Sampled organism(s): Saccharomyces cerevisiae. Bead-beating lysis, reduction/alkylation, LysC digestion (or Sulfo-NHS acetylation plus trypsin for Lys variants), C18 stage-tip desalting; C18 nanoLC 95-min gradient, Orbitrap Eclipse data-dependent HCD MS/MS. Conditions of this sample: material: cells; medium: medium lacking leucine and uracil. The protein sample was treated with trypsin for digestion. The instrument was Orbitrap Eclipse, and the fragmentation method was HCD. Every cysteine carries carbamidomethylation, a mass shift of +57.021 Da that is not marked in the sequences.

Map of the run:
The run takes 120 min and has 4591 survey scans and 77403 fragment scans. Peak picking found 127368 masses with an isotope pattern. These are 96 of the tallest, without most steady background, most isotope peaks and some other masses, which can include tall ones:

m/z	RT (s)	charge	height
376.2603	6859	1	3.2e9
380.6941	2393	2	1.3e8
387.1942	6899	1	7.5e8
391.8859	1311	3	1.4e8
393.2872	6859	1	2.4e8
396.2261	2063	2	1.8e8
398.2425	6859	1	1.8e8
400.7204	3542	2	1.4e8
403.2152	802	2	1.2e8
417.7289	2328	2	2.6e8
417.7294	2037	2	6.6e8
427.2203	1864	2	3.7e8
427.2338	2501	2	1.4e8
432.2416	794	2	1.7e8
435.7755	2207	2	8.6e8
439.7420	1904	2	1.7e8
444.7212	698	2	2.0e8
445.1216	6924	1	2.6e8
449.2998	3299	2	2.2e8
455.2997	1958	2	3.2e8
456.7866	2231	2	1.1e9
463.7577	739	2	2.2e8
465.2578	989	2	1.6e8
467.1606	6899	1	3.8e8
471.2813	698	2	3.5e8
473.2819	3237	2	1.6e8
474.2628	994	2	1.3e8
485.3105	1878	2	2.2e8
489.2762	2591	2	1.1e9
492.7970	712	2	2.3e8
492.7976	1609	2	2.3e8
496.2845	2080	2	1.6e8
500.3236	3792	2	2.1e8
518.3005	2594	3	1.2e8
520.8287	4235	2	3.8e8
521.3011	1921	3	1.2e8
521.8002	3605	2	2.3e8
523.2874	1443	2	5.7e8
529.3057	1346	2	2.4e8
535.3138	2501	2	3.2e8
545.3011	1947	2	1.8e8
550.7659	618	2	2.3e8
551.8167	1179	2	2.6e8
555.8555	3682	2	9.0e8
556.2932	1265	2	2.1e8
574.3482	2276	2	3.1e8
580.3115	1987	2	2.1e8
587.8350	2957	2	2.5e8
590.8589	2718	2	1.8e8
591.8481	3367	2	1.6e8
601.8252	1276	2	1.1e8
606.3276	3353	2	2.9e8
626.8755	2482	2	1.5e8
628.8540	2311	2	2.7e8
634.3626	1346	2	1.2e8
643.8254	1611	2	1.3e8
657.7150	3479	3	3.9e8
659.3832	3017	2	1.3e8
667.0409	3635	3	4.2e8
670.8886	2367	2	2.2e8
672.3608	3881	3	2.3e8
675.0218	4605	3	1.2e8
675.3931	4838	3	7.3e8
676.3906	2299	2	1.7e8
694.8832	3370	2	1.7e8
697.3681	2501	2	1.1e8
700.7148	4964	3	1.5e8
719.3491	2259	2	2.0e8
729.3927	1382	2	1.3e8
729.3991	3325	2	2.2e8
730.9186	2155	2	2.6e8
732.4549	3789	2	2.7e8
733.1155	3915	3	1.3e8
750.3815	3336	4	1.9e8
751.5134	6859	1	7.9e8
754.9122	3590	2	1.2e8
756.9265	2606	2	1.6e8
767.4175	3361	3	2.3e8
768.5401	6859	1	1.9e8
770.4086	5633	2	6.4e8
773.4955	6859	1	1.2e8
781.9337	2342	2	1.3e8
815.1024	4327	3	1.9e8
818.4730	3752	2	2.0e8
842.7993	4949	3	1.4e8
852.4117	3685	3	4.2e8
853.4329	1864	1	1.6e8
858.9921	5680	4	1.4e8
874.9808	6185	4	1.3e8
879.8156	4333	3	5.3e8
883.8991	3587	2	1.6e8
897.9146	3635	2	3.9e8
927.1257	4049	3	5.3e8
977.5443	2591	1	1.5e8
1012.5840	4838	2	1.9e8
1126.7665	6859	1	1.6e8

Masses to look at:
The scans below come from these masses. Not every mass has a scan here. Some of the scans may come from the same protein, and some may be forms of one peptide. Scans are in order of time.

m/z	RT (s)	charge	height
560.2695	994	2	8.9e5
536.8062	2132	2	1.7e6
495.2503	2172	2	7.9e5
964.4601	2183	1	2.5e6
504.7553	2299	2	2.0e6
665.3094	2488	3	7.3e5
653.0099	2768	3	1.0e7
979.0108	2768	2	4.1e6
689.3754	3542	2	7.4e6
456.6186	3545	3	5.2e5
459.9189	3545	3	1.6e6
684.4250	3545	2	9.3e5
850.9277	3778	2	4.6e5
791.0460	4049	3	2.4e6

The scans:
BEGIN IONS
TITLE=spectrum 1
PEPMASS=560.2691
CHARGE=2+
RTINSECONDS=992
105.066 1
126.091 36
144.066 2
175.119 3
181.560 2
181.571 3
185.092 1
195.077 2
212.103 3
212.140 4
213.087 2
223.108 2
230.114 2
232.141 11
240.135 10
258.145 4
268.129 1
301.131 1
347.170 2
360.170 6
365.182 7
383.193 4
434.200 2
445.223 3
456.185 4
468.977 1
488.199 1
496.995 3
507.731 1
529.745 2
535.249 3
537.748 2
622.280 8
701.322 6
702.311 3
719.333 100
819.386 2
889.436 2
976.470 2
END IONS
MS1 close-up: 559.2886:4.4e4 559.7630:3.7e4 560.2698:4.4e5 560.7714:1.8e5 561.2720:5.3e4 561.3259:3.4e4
Annotated peaks: y1 at 175.119, y2 at 232.141, y3 at 347.170, y4 at 434.200, y5 at 535.249, y5^2+ at 268.129, y6 at 622.280, y7 at 719.333, y7^2+ at 360.170, y8 at 889.436, y8^2+ at 445.223, y9 at 976.470, b1 at 144.066, y7-H2O at 701.322, y7-NH3 at 702.311, b2-H2O at 213.087, b3-H2O at 383.193, int. PS at 185.092, int. SK[Acetyl]-H2O at 240.135, int. SK[Acetyl] at 258.145, int. PSTSD at 488.199, K(ac)-NH3 immonium at 126.091
Peptide: [Acetyl]-TSK[Acetyl]PSTSDGR
Probability correct: 0.99
From: Putative Xaa-Pro aminopeptidase FRA1 (FRA1, Q07825)

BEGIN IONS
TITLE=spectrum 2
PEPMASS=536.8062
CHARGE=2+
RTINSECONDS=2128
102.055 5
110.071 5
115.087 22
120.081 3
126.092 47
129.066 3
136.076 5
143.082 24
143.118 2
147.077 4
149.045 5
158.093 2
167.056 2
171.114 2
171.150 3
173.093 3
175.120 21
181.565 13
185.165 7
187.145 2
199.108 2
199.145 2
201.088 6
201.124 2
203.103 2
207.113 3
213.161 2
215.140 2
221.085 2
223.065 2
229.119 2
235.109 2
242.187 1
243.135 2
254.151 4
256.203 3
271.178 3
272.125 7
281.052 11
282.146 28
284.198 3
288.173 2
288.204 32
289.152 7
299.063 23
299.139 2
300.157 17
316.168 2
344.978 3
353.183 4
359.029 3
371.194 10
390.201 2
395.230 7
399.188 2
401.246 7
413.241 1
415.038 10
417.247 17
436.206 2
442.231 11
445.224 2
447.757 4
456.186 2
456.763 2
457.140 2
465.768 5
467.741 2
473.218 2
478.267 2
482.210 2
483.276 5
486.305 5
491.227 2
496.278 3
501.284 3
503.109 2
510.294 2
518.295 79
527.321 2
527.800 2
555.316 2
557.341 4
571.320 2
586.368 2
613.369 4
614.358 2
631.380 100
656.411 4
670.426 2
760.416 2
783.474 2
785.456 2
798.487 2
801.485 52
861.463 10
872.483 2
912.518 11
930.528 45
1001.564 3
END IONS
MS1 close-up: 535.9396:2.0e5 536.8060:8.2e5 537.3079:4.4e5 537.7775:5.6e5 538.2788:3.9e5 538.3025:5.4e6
Annotated peaks: y1 at 175.120, y2 at 288.204, y3 at 417.247, y4 at 518.295, y5 at 631.380, y6 at 801.485, y6^2+ at 401.246, y7 at 930.528, y7^2+ at 465.768, y8 at 1001.564, y8^2+ at 501.284, b2 at 143.082, b3 at 272.125, b4 at 442.231, b5 at 555.316, y1-NH3 at 158.093, y2-NH3 at 271.178, y5-H2O at 613.369, y5-NH3 at 614.358, y6-H2O at 783.474, y7-H2O at 912.518, y7-H2O^2+ at 456.763, a2 at 115.087, a5 at 527.321, prec-H2O^2+ at 527.800, int. AE-CO at 173.093, int. LT-CO at 187.145, int. AE at 201.088, int. LT at 215.140, int. EI at 243.135, int. K[Acetyl]L-CO at 256.203, int. EK[Acetyl]-H2O at 282.146, int. K[Acetyl]L at 284.198, int. EK[Acetyl] at 300.157, int. AEK[Acetyl]-H2O at 353.183, int. AEK[Acetyl] at 371.194, int. EK[Acetyl]L-H2O at 395.230, int. EK[Acetyl]L at 413.241, E immonium at 102.055, K(ac)-NH3 immonium at 126.092, K(ac) immonium at 143.118
Peptide: AAEK[Acetyl]LTEIR
Probability correct: 0.99
From: Putative Xaa-Pro aminopeptidase FRA1 (FRA1, Q07825)
Looks chimeric with: DSSDLAPTLR [z=2] - y4 at 486.305, y5 at 557.341, y6 at 670.426, y7 at 785.456, y8 at 872.483

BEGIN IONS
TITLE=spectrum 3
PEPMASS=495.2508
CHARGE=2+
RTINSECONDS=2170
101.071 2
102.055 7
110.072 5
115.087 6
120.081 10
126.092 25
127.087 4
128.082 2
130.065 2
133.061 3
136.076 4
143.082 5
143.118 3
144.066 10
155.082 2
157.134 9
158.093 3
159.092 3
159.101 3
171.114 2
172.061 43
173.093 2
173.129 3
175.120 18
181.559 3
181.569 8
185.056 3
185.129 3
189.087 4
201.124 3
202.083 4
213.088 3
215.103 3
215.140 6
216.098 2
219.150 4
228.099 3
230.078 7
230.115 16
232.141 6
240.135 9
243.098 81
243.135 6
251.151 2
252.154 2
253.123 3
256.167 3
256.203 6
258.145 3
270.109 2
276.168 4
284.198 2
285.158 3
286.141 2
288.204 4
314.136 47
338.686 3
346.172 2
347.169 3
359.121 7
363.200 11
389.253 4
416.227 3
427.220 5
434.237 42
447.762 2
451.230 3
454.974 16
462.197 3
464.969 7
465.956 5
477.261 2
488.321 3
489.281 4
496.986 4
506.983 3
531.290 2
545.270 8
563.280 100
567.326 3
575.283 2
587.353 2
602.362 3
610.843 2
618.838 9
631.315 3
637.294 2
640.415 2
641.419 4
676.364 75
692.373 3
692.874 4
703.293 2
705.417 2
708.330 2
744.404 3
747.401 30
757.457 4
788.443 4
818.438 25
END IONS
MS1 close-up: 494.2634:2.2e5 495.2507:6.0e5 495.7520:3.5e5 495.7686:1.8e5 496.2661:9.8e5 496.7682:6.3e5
Annotated peaks: none made
Peptide: unassigned

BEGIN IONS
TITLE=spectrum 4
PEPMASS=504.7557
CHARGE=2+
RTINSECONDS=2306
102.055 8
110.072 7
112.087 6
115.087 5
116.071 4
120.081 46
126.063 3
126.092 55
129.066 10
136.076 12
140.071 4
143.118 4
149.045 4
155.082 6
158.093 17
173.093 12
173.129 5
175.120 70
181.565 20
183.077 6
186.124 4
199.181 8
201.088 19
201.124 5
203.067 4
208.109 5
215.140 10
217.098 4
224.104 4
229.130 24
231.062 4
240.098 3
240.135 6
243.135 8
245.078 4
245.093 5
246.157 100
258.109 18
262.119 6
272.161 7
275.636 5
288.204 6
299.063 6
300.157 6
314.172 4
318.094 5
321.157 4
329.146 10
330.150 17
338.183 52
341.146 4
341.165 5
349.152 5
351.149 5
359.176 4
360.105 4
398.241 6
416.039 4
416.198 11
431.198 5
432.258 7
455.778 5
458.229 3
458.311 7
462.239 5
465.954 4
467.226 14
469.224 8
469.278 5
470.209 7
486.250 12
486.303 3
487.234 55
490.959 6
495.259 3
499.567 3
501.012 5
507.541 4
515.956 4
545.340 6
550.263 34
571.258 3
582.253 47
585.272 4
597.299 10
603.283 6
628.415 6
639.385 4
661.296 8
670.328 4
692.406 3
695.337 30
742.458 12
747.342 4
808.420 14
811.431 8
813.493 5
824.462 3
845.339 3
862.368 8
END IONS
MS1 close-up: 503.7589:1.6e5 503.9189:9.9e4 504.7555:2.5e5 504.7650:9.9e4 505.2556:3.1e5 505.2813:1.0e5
Annotated peaks: y1 at 175.120, y2 at 338.183, y3 at 467.226, y4 at 582.253, y5 at 695.337, y6 at 808.420, b2 at 201.088, b3 at 314.172, y1-NH3 at 158.093, y2-NH3 at 321.157, b2-H2O at 183.077, a1 at 102.055, a2 at 173.093, R-NH3 immonium at 112.087, Y immonium at 136.076
Peptide: EALIDEYR
Probability correct: 0.99
From: Putative Xaa-Pro aminopeptidase FRA1 (FRA1, Q07825)

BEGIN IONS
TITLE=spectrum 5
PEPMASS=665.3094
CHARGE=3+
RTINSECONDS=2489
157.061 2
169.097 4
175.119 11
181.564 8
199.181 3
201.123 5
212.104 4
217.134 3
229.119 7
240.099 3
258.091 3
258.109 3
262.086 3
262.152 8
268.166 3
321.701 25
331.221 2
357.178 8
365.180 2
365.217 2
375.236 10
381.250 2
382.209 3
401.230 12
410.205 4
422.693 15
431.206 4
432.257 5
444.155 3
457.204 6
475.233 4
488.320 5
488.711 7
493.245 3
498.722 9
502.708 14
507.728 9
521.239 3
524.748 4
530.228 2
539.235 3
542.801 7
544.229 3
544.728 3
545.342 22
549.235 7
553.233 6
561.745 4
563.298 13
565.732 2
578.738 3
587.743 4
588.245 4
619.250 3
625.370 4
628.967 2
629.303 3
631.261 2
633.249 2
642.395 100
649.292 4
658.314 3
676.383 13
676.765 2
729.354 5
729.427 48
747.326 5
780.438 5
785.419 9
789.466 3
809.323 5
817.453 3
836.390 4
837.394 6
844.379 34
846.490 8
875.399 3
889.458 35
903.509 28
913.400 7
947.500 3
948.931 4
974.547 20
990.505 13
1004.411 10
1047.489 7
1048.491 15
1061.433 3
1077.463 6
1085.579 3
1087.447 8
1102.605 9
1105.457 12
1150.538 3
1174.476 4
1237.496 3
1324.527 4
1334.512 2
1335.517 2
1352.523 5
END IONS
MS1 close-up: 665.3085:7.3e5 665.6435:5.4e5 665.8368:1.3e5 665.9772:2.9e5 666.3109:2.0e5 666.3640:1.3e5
Annotated peaks: y1 at 175.119, y2 at 262.152, y3 at 375.236, y4 at 488.320, y5 at 545.342, y6 at 642.395, y6^2+ at 321.701, y7 at 729.427, y7^2+ at 365.217, y8 at 889.458, y9 at 990.505, y10 at 1150.538, y15^2+ at 875.399, y16^2+ at 948.931, b3 at 401.230, b5 at 658.314, b6 at 729.354, b6^2+ at 365.180, b7 at 844.379, b7^2+ at 422.693, b8 at 1004.411, b8^2+ at 502.708, b9 at 1105.457, b9^2+ at 553.233, b10^2+ at 633.249, b11 at 1352.523, b11^2+ at 676.765, y6-NH3 at 625.370, b9-H2O at 1087.447, b9-H2O^2+ at 544.229, b11-H2O at 1334.512, a2 at 217.134, a9 at 1077.463, a11 at 1324.527, int. LS at 201.123, int. PC at 258.091, int. CT at 262.086, int. PGL at 268.166, int. PGLL at 381.250, int. PCAD at 444.155, b9-H2O^2+ isotope at 544.728, b11-H2O isotope at 1335.517
Peptide: PFRPCADCTCSPGLLSR
Probability correct: 0.99
From: Putative Xaa-Pro aminopeptidase FRA1 (FRA1, Q07825)

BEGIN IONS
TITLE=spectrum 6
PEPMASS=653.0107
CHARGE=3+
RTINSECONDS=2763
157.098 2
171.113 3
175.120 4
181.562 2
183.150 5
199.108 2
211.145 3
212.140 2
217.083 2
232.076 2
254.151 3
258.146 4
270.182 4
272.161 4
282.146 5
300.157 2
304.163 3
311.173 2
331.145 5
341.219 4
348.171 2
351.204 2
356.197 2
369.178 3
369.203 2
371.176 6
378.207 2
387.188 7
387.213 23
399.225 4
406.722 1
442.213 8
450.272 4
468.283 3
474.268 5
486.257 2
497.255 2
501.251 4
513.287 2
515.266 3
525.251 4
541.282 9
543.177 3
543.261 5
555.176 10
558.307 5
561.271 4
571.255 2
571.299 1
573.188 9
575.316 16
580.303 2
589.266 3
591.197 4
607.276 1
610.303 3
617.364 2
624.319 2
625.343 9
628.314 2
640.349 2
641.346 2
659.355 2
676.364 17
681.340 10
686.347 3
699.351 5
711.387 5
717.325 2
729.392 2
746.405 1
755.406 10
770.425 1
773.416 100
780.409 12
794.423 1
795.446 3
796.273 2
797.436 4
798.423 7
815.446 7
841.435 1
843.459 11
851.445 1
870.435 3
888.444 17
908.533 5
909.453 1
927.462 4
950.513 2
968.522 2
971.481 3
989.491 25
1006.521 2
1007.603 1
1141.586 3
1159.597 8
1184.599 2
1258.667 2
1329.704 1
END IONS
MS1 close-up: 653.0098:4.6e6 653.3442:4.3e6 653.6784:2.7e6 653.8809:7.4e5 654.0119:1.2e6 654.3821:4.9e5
Annotated peaks: y1 at 175.120, y2 at 304.163, y3 at 474.268, y4 at 575.316, y5 at 676.364, y6 at 773.416, y6^2+ at 387.213, y7 at 888.444, y8 at 989.491, y9 at 1159.597, y9^2+ at 580.303, y10 at 1258.667, y11 at 1329.704, b2 at 157.098, b3 at 258.146, b5 at 468.283, b6 at 628.314, b7 at 699.351, b8 at 798.423, b9 at 968.522, b11 at 1184.599, y6-H2O at 755.406, y6-H2O^2+ at 378.207, y7-H2O at 870.435, y8-H2O at 971.481, y9-H2O at 1141.586, y9-H2O^2+ at 571.299, y14-H2O^2+ at 841.435, b5-H2O at 450.272, b6-H2O at 610.303, b7-H2O at 681.340, b8-H2O at 780.409, b9-H2O at 950.513, a8 at 770.425, int. AV at 171.113, int. PI-CO at 183.150, int. TP at 199.108, int. PI at 211.145, int. TD at 217.083, int. CA at 232.076, int. K[Acetyl]T-H2O at 254.151, int. VK[Acetyl] at 270.182, int. K[Acetyl]T at 272.161, int. K[Acetyl]E-H2O at 282.146, int. K[Acetyl]E at 300.157, int. CAV at 331.145, int. AVK[Acetyl] at 341.219, int. K[Acetyl]TD-H2O at 369.178, int. PIC at 371.176, int. K[Acetyl]TD at 387.188, int. PICA at 442.213, int. VK[Acetyl]TD at 486.257, int. CAVK[Acetyl] at 501.251, int. PICAV at 541.282, int. PICAVK[Acetyl] at 711.387
Peptide: VGTPICAVK[Acetyl]TDPTTK[Acetyl]ER
Probability correct: 0.90
From: Eukaryotic translation initiation factor 5B (FUN12, P39730)

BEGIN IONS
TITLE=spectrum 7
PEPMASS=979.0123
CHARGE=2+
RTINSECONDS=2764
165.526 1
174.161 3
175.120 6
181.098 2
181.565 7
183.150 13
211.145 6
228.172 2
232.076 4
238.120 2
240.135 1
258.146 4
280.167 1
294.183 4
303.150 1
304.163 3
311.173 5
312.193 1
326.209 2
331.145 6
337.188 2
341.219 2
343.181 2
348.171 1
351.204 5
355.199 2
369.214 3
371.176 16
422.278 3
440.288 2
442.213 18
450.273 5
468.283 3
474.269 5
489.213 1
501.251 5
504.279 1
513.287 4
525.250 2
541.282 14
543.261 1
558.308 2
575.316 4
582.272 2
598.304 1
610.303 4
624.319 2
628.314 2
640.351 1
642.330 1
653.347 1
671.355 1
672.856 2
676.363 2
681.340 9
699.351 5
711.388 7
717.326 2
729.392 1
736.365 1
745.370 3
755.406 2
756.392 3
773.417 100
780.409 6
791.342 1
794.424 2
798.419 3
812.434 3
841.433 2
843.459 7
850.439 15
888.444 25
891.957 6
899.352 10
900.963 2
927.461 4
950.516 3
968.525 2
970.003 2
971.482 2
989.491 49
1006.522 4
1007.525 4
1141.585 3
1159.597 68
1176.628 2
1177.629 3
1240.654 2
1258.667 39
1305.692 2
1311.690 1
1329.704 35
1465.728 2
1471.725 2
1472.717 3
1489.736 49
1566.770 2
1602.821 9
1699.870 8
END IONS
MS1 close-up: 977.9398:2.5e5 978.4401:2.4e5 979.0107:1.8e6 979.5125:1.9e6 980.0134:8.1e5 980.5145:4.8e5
The same neutral mass as scan 6, at another charge and at about the same time. Recurring here: scan 6's y4, y5, y6, y7, y8, y9, y10 and y11.
Annotated peaks: y1 at 175.120, y2 at 304.163, y3 at 474.269, y4 at 575.316, y5 at 676.363, y6 at 773.417, y7 at 888.444, y8 at 989.491, y9 at 1159.597, y10 at 1258.667, y11 at 1329.704, y12 at 1489.736, y12^2+ at 745.370, y13 at 1602.821, y14 at 1699.870, y14^2+ at 850.439, y15^2+ at 900.963, b3 at 258.146, b4 at 355.199, b5 at 468.283, b6 at 628.314, b7 at 699.351, b8 at 798.419, b9 at 968.525, b16^2+ at 891.957, y6-H2O at 755.406, y6-NH3 at 756.392, y8-H2O at 971.482, y9-H2O at 1141.585, y10-H2O at 1240.654, y11-H2O at 1311.690, y12-H2O at 1471.725, y12-NH3 at 1472.717, y12-H2O^2+ at 736.365, y14-H2O^2+ at 841.433, b3-H2O at 240.135, b4-H2O at 337.188, b5-H2O at 450.273, b6-H2O at 610.303, b7-H2O at 681.340, b8-H2O at 780.409, b9-H2O at 950.516, b14-H2O at 1465.728, a5 at 440.288, a7 at 671.355, prec-H2O^2+ at 970.003, int. PI-CO at 183.150, int. PI at 211.145, int. CA at 232.076, int. TPI-H2O at 294.183, int. TPI at 312.193, int. CAV at 331.145, int. AVK[Acetyl] at 341.219, int. GTPI at 369.214, int. PIC at 371.176, int. PICA at 442.213, int. CAVK[Acetyl] at 501.251, int. PICAV at 541.282, int. PICAVK[Acetyl] at 711.388
Peptide: VGTPICAVK[Acetyl]TDPTTK[Acetyl]ER
Probability correct: 0.90
From: Eukaryotic translation initiation factor 5B (FUN12, P39730)

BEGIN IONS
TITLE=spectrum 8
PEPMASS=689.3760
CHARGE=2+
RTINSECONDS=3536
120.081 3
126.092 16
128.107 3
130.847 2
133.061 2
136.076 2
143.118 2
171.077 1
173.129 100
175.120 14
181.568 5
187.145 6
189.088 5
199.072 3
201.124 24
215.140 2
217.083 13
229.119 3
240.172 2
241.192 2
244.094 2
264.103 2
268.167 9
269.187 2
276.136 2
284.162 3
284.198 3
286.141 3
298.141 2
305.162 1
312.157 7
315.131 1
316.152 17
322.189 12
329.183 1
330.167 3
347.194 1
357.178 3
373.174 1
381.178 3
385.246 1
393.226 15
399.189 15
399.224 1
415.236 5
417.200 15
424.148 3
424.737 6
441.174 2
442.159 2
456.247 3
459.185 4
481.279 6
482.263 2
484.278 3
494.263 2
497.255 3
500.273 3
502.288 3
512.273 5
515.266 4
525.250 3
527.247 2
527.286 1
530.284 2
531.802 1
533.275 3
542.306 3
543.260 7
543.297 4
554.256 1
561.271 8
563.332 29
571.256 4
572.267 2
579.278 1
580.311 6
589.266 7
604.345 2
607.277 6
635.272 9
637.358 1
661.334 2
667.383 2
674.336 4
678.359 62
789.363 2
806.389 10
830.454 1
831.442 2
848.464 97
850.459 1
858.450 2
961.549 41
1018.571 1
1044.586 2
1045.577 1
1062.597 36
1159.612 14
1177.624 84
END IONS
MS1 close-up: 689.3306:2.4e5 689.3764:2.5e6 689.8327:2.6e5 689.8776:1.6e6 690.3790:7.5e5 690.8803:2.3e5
Annotated peaks: y1 at 175.120, y2 at 322.189, y3 at 393.226, y4 at 563.332, y5 at 678.359, y6 at 848.464, y6^2+ at 424.737, y7 at 961.549, y7^2+ at 481.279, y8 at 1062.597, y8^2+ at 531.802, y9 at 1177.624, b2 at 201.124, b3 at 316.152, b4 at 417.200, b5 at 530.284, y2-NH3 at 305.162, y5-NH3 at 661.334, y6-H2O at 830.454, y6-NH3 at 831.442, y8-H2O at 1044.586, y8-NH3 at 1045.577, y9-H2O at 1159.612, y9-H2O^2+ at 580.311, b3-H2O at 298.141, b4-H2O at 399.189, b5-H2O at 512.273, a2 at 173.129, a5 at 502.288, int. TL-CO at 187.145, int. DT-CO at 189.088, int. DT-H2O at 199.072, int. TL at 215.140, int. DT at 217.083, int. ID at 229.119, int. LK[Acetyl] at 284.198, int. K[Acetyl]D at 286.141, int. IDT-H2O at 312.157, int. IDT at 330.167, int. DK[Acetyl]A at 357.178, int. TLK[Acetyl] at 385.246, int. LK[Acetyl]D at 399.224, int. K[Acetyl]DK[Acetyl] at 456.247, int. DTLK[Acetyl] at 500.273, int. K[Acetyl]DK[Acetyl]A at 527.286, F immonium at 120.081, K(ac)-NH3 immonium at 126.092, K(ac) immonium at 143.118
Peptide: SIDTLK[Acetyl]DK[Acetyl]AFR
Probability correct: 0.90
From: Eukaryotic translation initiation factor 5B (FUN12, P39730)

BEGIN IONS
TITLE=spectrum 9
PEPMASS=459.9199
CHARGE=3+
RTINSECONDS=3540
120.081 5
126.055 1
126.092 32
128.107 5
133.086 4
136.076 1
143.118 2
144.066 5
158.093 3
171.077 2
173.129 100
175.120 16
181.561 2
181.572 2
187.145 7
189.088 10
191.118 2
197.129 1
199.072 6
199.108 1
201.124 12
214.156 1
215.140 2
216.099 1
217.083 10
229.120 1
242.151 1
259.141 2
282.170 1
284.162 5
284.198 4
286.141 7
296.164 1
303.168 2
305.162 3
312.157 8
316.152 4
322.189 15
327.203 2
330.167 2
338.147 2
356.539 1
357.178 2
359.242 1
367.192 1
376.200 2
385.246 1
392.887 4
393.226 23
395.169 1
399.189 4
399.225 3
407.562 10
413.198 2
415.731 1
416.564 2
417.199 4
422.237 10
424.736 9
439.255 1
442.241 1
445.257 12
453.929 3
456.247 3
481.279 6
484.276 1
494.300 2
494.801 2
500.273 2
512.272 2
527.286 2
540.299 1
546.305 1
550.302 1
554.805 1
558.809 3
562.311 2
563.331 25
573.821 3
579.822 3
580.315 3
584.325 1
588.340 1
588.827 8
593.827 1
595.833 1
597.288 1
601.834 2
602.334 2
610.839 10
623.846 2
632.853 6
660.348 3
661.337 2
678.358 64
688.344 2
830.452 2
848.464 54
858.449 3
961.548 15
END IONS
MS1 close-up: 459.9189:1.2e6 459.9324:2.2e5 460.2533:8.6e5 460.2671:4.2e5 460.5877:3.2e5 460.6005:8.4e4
The same neutral mass as scan 8, in a different charge state and at about the same time. Shared peaks include scan 8's y2, y3, y4, y5, y6, y6^2+, y7 and y7^2+.
Annotated peaks: y1 at 175.120, y2 at 322.189, y3 at 393.226, y4 at 563.331, y4^2+ at 282.170, y5 at 678.358, y6 at 848.464, y6^2+ at 424.736, y7 at 961.548, y7^2+ at 481.279, b2 at 201.124, b3 at 316.152, b4 at 417.199, y1-NH3 at 158.093, y2-NH3 at 305.162, y3-NH3 at 376.200, y4-NH3 at 546.305, y5-H2O at 660.348, y5-NH3 at 661.337, y6-H2O at 830.452, y6-H2O^2+ at 415.731, y9-H2O^2+ at 580.315, b4-H2O at 399.189, b5-H2O at 512.272, a2 at 173.129, int. TL-CO at 187.145, int. DT-CO at 189.088, int. TL-H2O at 197.129, int. DT-H2O at 199.072, int. K[Acetyl]A-CO at 214.156, int. TL at 215.140, int. DT at 217.083, int. ID at 229.120, int. K[Acetyl]A at 242.151, int. LK[Acetyl] at 284.198, int. K[Acetyl]D at 286.141, int. IDT-H2O at 312.157, int. IDT at 330.167, int. DK[Acetyl]A at 357.178, int. TLK[Acetyl] at 385.246, int. LK[Acetyl]D at 399.225, int. K[Acetyl]DK[Acetyl] at 456.247, int. DTLK[Acetyl] at 500.273, int. K[Acetyl]DK[Acetyl]A at 527.286, F immonium at 120.081, K(ac)-NH3 immonium at 126.092, K(ac) immonium at 143.118
Peptide: SIDTLK[Acetyl]DK[Acetyl]AFR
Probability correct: 0.90
From: Eukaryotic translation initiation factor 5B (FUN12, P39730)

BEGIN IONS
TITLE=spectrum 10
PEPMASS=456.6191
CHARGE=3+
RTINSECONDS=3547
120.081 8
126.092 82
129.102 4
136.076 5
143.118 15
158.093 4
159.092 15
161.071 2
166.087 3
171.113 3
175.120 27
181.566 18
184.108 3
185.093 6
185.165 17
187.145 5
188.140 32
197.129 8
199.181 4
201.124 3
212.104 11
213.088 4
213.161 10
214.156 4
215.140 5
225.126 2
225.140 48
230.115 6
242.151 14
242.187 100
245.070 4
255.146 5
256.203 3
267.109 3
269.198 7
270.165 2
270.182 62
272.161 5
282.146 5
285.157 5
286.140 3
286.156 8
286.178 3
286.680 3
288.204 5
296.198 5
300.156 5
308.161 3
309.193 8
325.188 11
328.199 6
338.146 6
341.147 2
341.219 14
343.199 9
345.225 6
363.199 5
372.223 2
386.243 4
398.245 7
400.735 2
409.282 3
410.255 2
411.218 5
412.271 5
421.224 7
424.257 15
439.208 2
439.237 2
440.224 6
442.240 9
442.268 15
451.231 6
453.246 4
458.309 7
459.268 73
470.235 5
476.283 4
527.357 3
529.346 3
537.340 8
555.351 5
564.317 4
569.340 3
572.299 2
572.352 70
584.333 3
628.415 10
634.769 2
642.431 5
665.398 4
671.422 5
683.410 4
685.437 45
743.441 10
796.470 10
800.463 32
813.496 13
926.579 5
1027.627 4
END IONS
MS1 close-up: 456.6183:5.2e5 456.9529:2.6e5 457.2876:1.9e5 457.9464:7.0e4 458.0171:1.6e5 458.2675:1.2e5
Annotated peaks: y1 at 175.120, y2 at 345.225, y3 at 459.268, y4 at 572.352, y4^2+ at 286.680, y5 at 685.437, y6 at 813.496, y7 at 926.579, y8 at 1027.627, b2 at 213.161, b3 at 341.219, b4 at 442.268, b5 at 555.351, b6 at 683.410, y1-NH3 at 158.093, y2-NH3 at 328.199, y3-NH3 at 442.240, y6-NH3 at 796.470, y9-H2O^2+ at 569.340, b4-H2O at 424.257, b5-H2O at 537.340, b6-H2O at 665.398, a2 at 185.165, a5 at 527.357, int. LQT-H2O at 325.188, int. LQT at 343.199, K(ac)-NH3 immonium at 126.092, K(ac) immonium at 143.118
Peptide: VLQTLQIINK[Acetyl]R
Probability correct: 0.99
From: Eukaryotic translation initiation factor 5B (FUN12, P39730)

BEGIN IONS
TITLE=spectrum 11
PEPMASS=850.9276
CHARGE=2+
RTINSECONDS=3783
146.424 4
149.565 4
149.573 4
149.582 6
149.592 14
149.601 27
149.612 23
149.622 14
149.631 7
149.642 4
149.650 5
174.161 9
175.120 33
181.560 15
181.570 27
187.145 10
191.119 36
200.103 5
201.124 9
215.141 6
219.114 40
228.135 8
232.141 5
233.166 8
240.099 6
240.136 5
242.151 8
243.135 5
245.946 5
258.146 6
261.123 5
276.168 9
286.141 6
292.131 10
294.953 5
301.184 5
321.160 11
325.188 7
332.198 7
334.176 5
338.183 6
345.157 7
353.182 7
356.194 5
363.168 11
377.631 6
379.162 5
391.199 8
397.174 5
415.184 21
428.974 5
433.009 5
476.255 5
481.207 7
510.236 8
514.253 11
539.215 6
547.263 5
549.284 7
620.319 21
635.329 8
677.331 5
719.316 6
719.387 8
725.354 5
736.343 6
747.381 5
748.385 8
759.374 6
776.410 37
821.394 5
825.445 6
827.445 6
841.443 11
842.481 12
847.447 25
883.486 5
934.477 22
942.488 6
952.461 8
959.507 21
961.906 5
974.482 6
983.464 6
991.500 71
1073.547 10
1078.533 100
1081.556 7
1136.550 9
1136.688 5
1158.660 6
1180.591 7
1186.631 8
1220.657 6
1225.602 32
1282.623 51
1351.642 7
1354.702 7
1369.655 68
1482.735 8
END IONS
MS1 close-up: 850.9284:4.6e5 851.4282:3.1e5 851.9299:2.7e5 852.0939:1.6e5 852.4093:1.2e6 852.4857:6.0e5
Annotated peaks: y1 at 175.120, y2 at 276.168, y4 at 549.284, y5 at 620.319, y6 at 719.387, y7 at 776.410, y8 at 847.447, y9 at 934.477, y10 at 991.500, y11 at 1078.533, y12 at 1225.602, y13 at 1282.623, y14 at 1369.655, y15 at 1482.735, b2 at 219.114, b3 at 332.198, b5 at 476.255, y10-NH3 at 974.482, y14-H2O at 1351.642, a2 at 191.119, int. IT-CO at 187.145, int. IS at 201.124, int. IT at 215.141, int. AGV at 228.135, int. ISG-H2O at 240.136, int. ISG at 258.146, int. SGF at 292.131, int. ACI at 345.157, int. SGFS at 379.162
Peptide: AFISGFSGSAGVACITR
Probability correct: 0.99
From: Putative Xaa-Pro aminopeptidase FRA1 (FRA1, Q07825)

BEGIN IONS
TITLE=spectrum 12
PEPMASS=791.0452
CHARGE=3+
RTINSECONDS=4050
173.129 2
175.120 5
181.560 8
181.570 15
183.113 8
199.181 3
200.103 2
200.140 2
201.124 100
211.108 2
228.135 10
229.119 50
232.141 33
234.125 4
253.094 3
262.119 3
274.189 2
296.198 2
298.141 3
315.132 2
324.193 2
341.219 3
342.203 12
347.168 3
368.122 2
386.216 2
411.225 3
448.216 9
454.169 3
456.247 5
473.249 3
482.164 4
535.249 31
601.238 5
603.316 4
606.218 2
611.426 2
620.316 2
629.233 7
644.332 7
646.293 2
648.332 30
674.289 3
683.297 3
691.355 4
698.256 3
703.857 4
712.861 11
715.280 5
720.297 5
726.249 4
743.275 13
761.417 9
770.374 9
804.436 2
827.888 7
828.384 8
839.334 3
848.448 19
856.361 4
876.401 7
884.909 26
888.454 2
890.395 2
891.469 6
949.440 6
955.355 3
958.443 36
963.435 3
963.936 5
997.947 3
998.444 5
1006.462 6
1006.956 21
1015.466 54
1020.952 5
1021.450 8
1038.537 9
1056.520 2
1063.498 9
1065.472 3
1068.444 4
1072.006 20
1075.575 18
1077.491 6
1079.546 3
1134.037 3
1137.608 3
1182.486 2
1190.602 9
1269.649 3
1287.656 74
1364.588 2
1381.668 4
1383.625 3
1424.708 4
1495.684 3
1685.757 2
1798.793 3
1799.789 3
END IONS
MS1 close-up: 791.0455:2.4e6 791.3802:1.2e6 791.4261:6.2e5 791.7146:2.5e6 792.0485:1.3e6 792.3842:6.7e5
Annotated peaks: y1 at 175.120, y2 at 232.141, y3 at 347.168, y4 at 448.216, y5 at 535.249, y6 at 648.332, y7 at 761.417, y8 at 848.448, y10 at 1075.575, y11 at 1190.602, y12 at 1287.656, y12^2+ at 644.332, y13 at 1424.708, y13^2+ at 712.861, y14^2+ at 770.374, y15^2+ at 827.888, y16^2+ at 884.909, y17^2+ at 958.443, y18^2+ at 1015.466, y19^2+ at 1072.006, b2 at 229.119, b3 at 342.203, b4 at 456.247, b5 at 603.316, y12-H2O at 1269.649, y13-H2O^2+ at 703.857, y16-NH3^2+ at 876.401, y17-H2O^2+ at 949.440, y18-H2O^2+ at 1006.462, y18-NH3^2+ at 1006.956, y19-NH3^2+ at 1063.498, b2-H2O at 211.108, b3-H2O at 324.193, a2 at 201.124, int. LN-CO at 200.140, int. LN at 228.135, int. NF-CO at 234.125, int. DH at 253.094, int. NF at 262.119, int. LLN at 341.219, int. DDH at 368.122, int. NDDH at 482.164, y15^2+ isotope at 828.384
Peptide: DLLNFNDDHPDGK[Acetyl]SILSTDGR
Probability correct: 0.99
From: Putative Xaa-Pro aminopeptidase FRA1 (FRA1, Q07825)

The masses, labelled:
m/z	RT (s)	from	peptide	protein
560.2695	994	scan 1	[Acetyl]-TSK[Acetyl]PSTSDGR	FRA1
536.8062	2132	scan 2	AAEK[Acetyl]LTEIR	FRA1
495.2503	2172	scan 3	not assigned	-
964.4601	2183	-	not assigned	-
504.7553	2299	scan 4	EALIDEYR	FRA1
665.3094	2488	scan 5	PFRPCADCTCSPGLLSR	FRA1
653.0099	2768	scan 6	VGTPICAVK[Acetyl]TDPTTK[Acetyl]ER	FUN12
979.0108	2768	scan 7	VGTPICAVK[Acetyl]TDPTTK[Acetyl]ER	FUN12
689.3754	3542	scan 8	SIDTLK[Acetyl]DK[Acetyl]AFR	FUN12
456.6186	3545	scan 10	VLQTLQIINK[Acetyl]R	FUN12
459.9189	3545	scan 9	SIDTLK[Acetyl]DK[Acetyl]AFR	FUN12
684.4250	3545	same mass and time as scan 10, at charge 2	VLQTLQIINK[Acetyl]R	FUN12
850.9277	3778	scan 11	AFISGFSGSAGVACITR	FRA1
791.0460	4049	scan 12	DLLNFNDDHPDGK[Acetyl]SILSTDGR	FRA1

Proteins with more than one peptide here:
- Scans 1, 2, 4, 5, 11 and 12: 6 peptides of Putative Xaa-Pro aminopeptidase FRA1 (FRA1, Q07825). These scans cover residues 2-11, 34-50, 145-182 and 490-506 of its 749 residues.
- Scans 6, 7, 8, 9 and 10: 3 peptides of Eukaryotic translation initiation factor 5B (FUN12, P39730). These scans cover residues 867-877, 893-909 and 971-981 of its 1002 residues.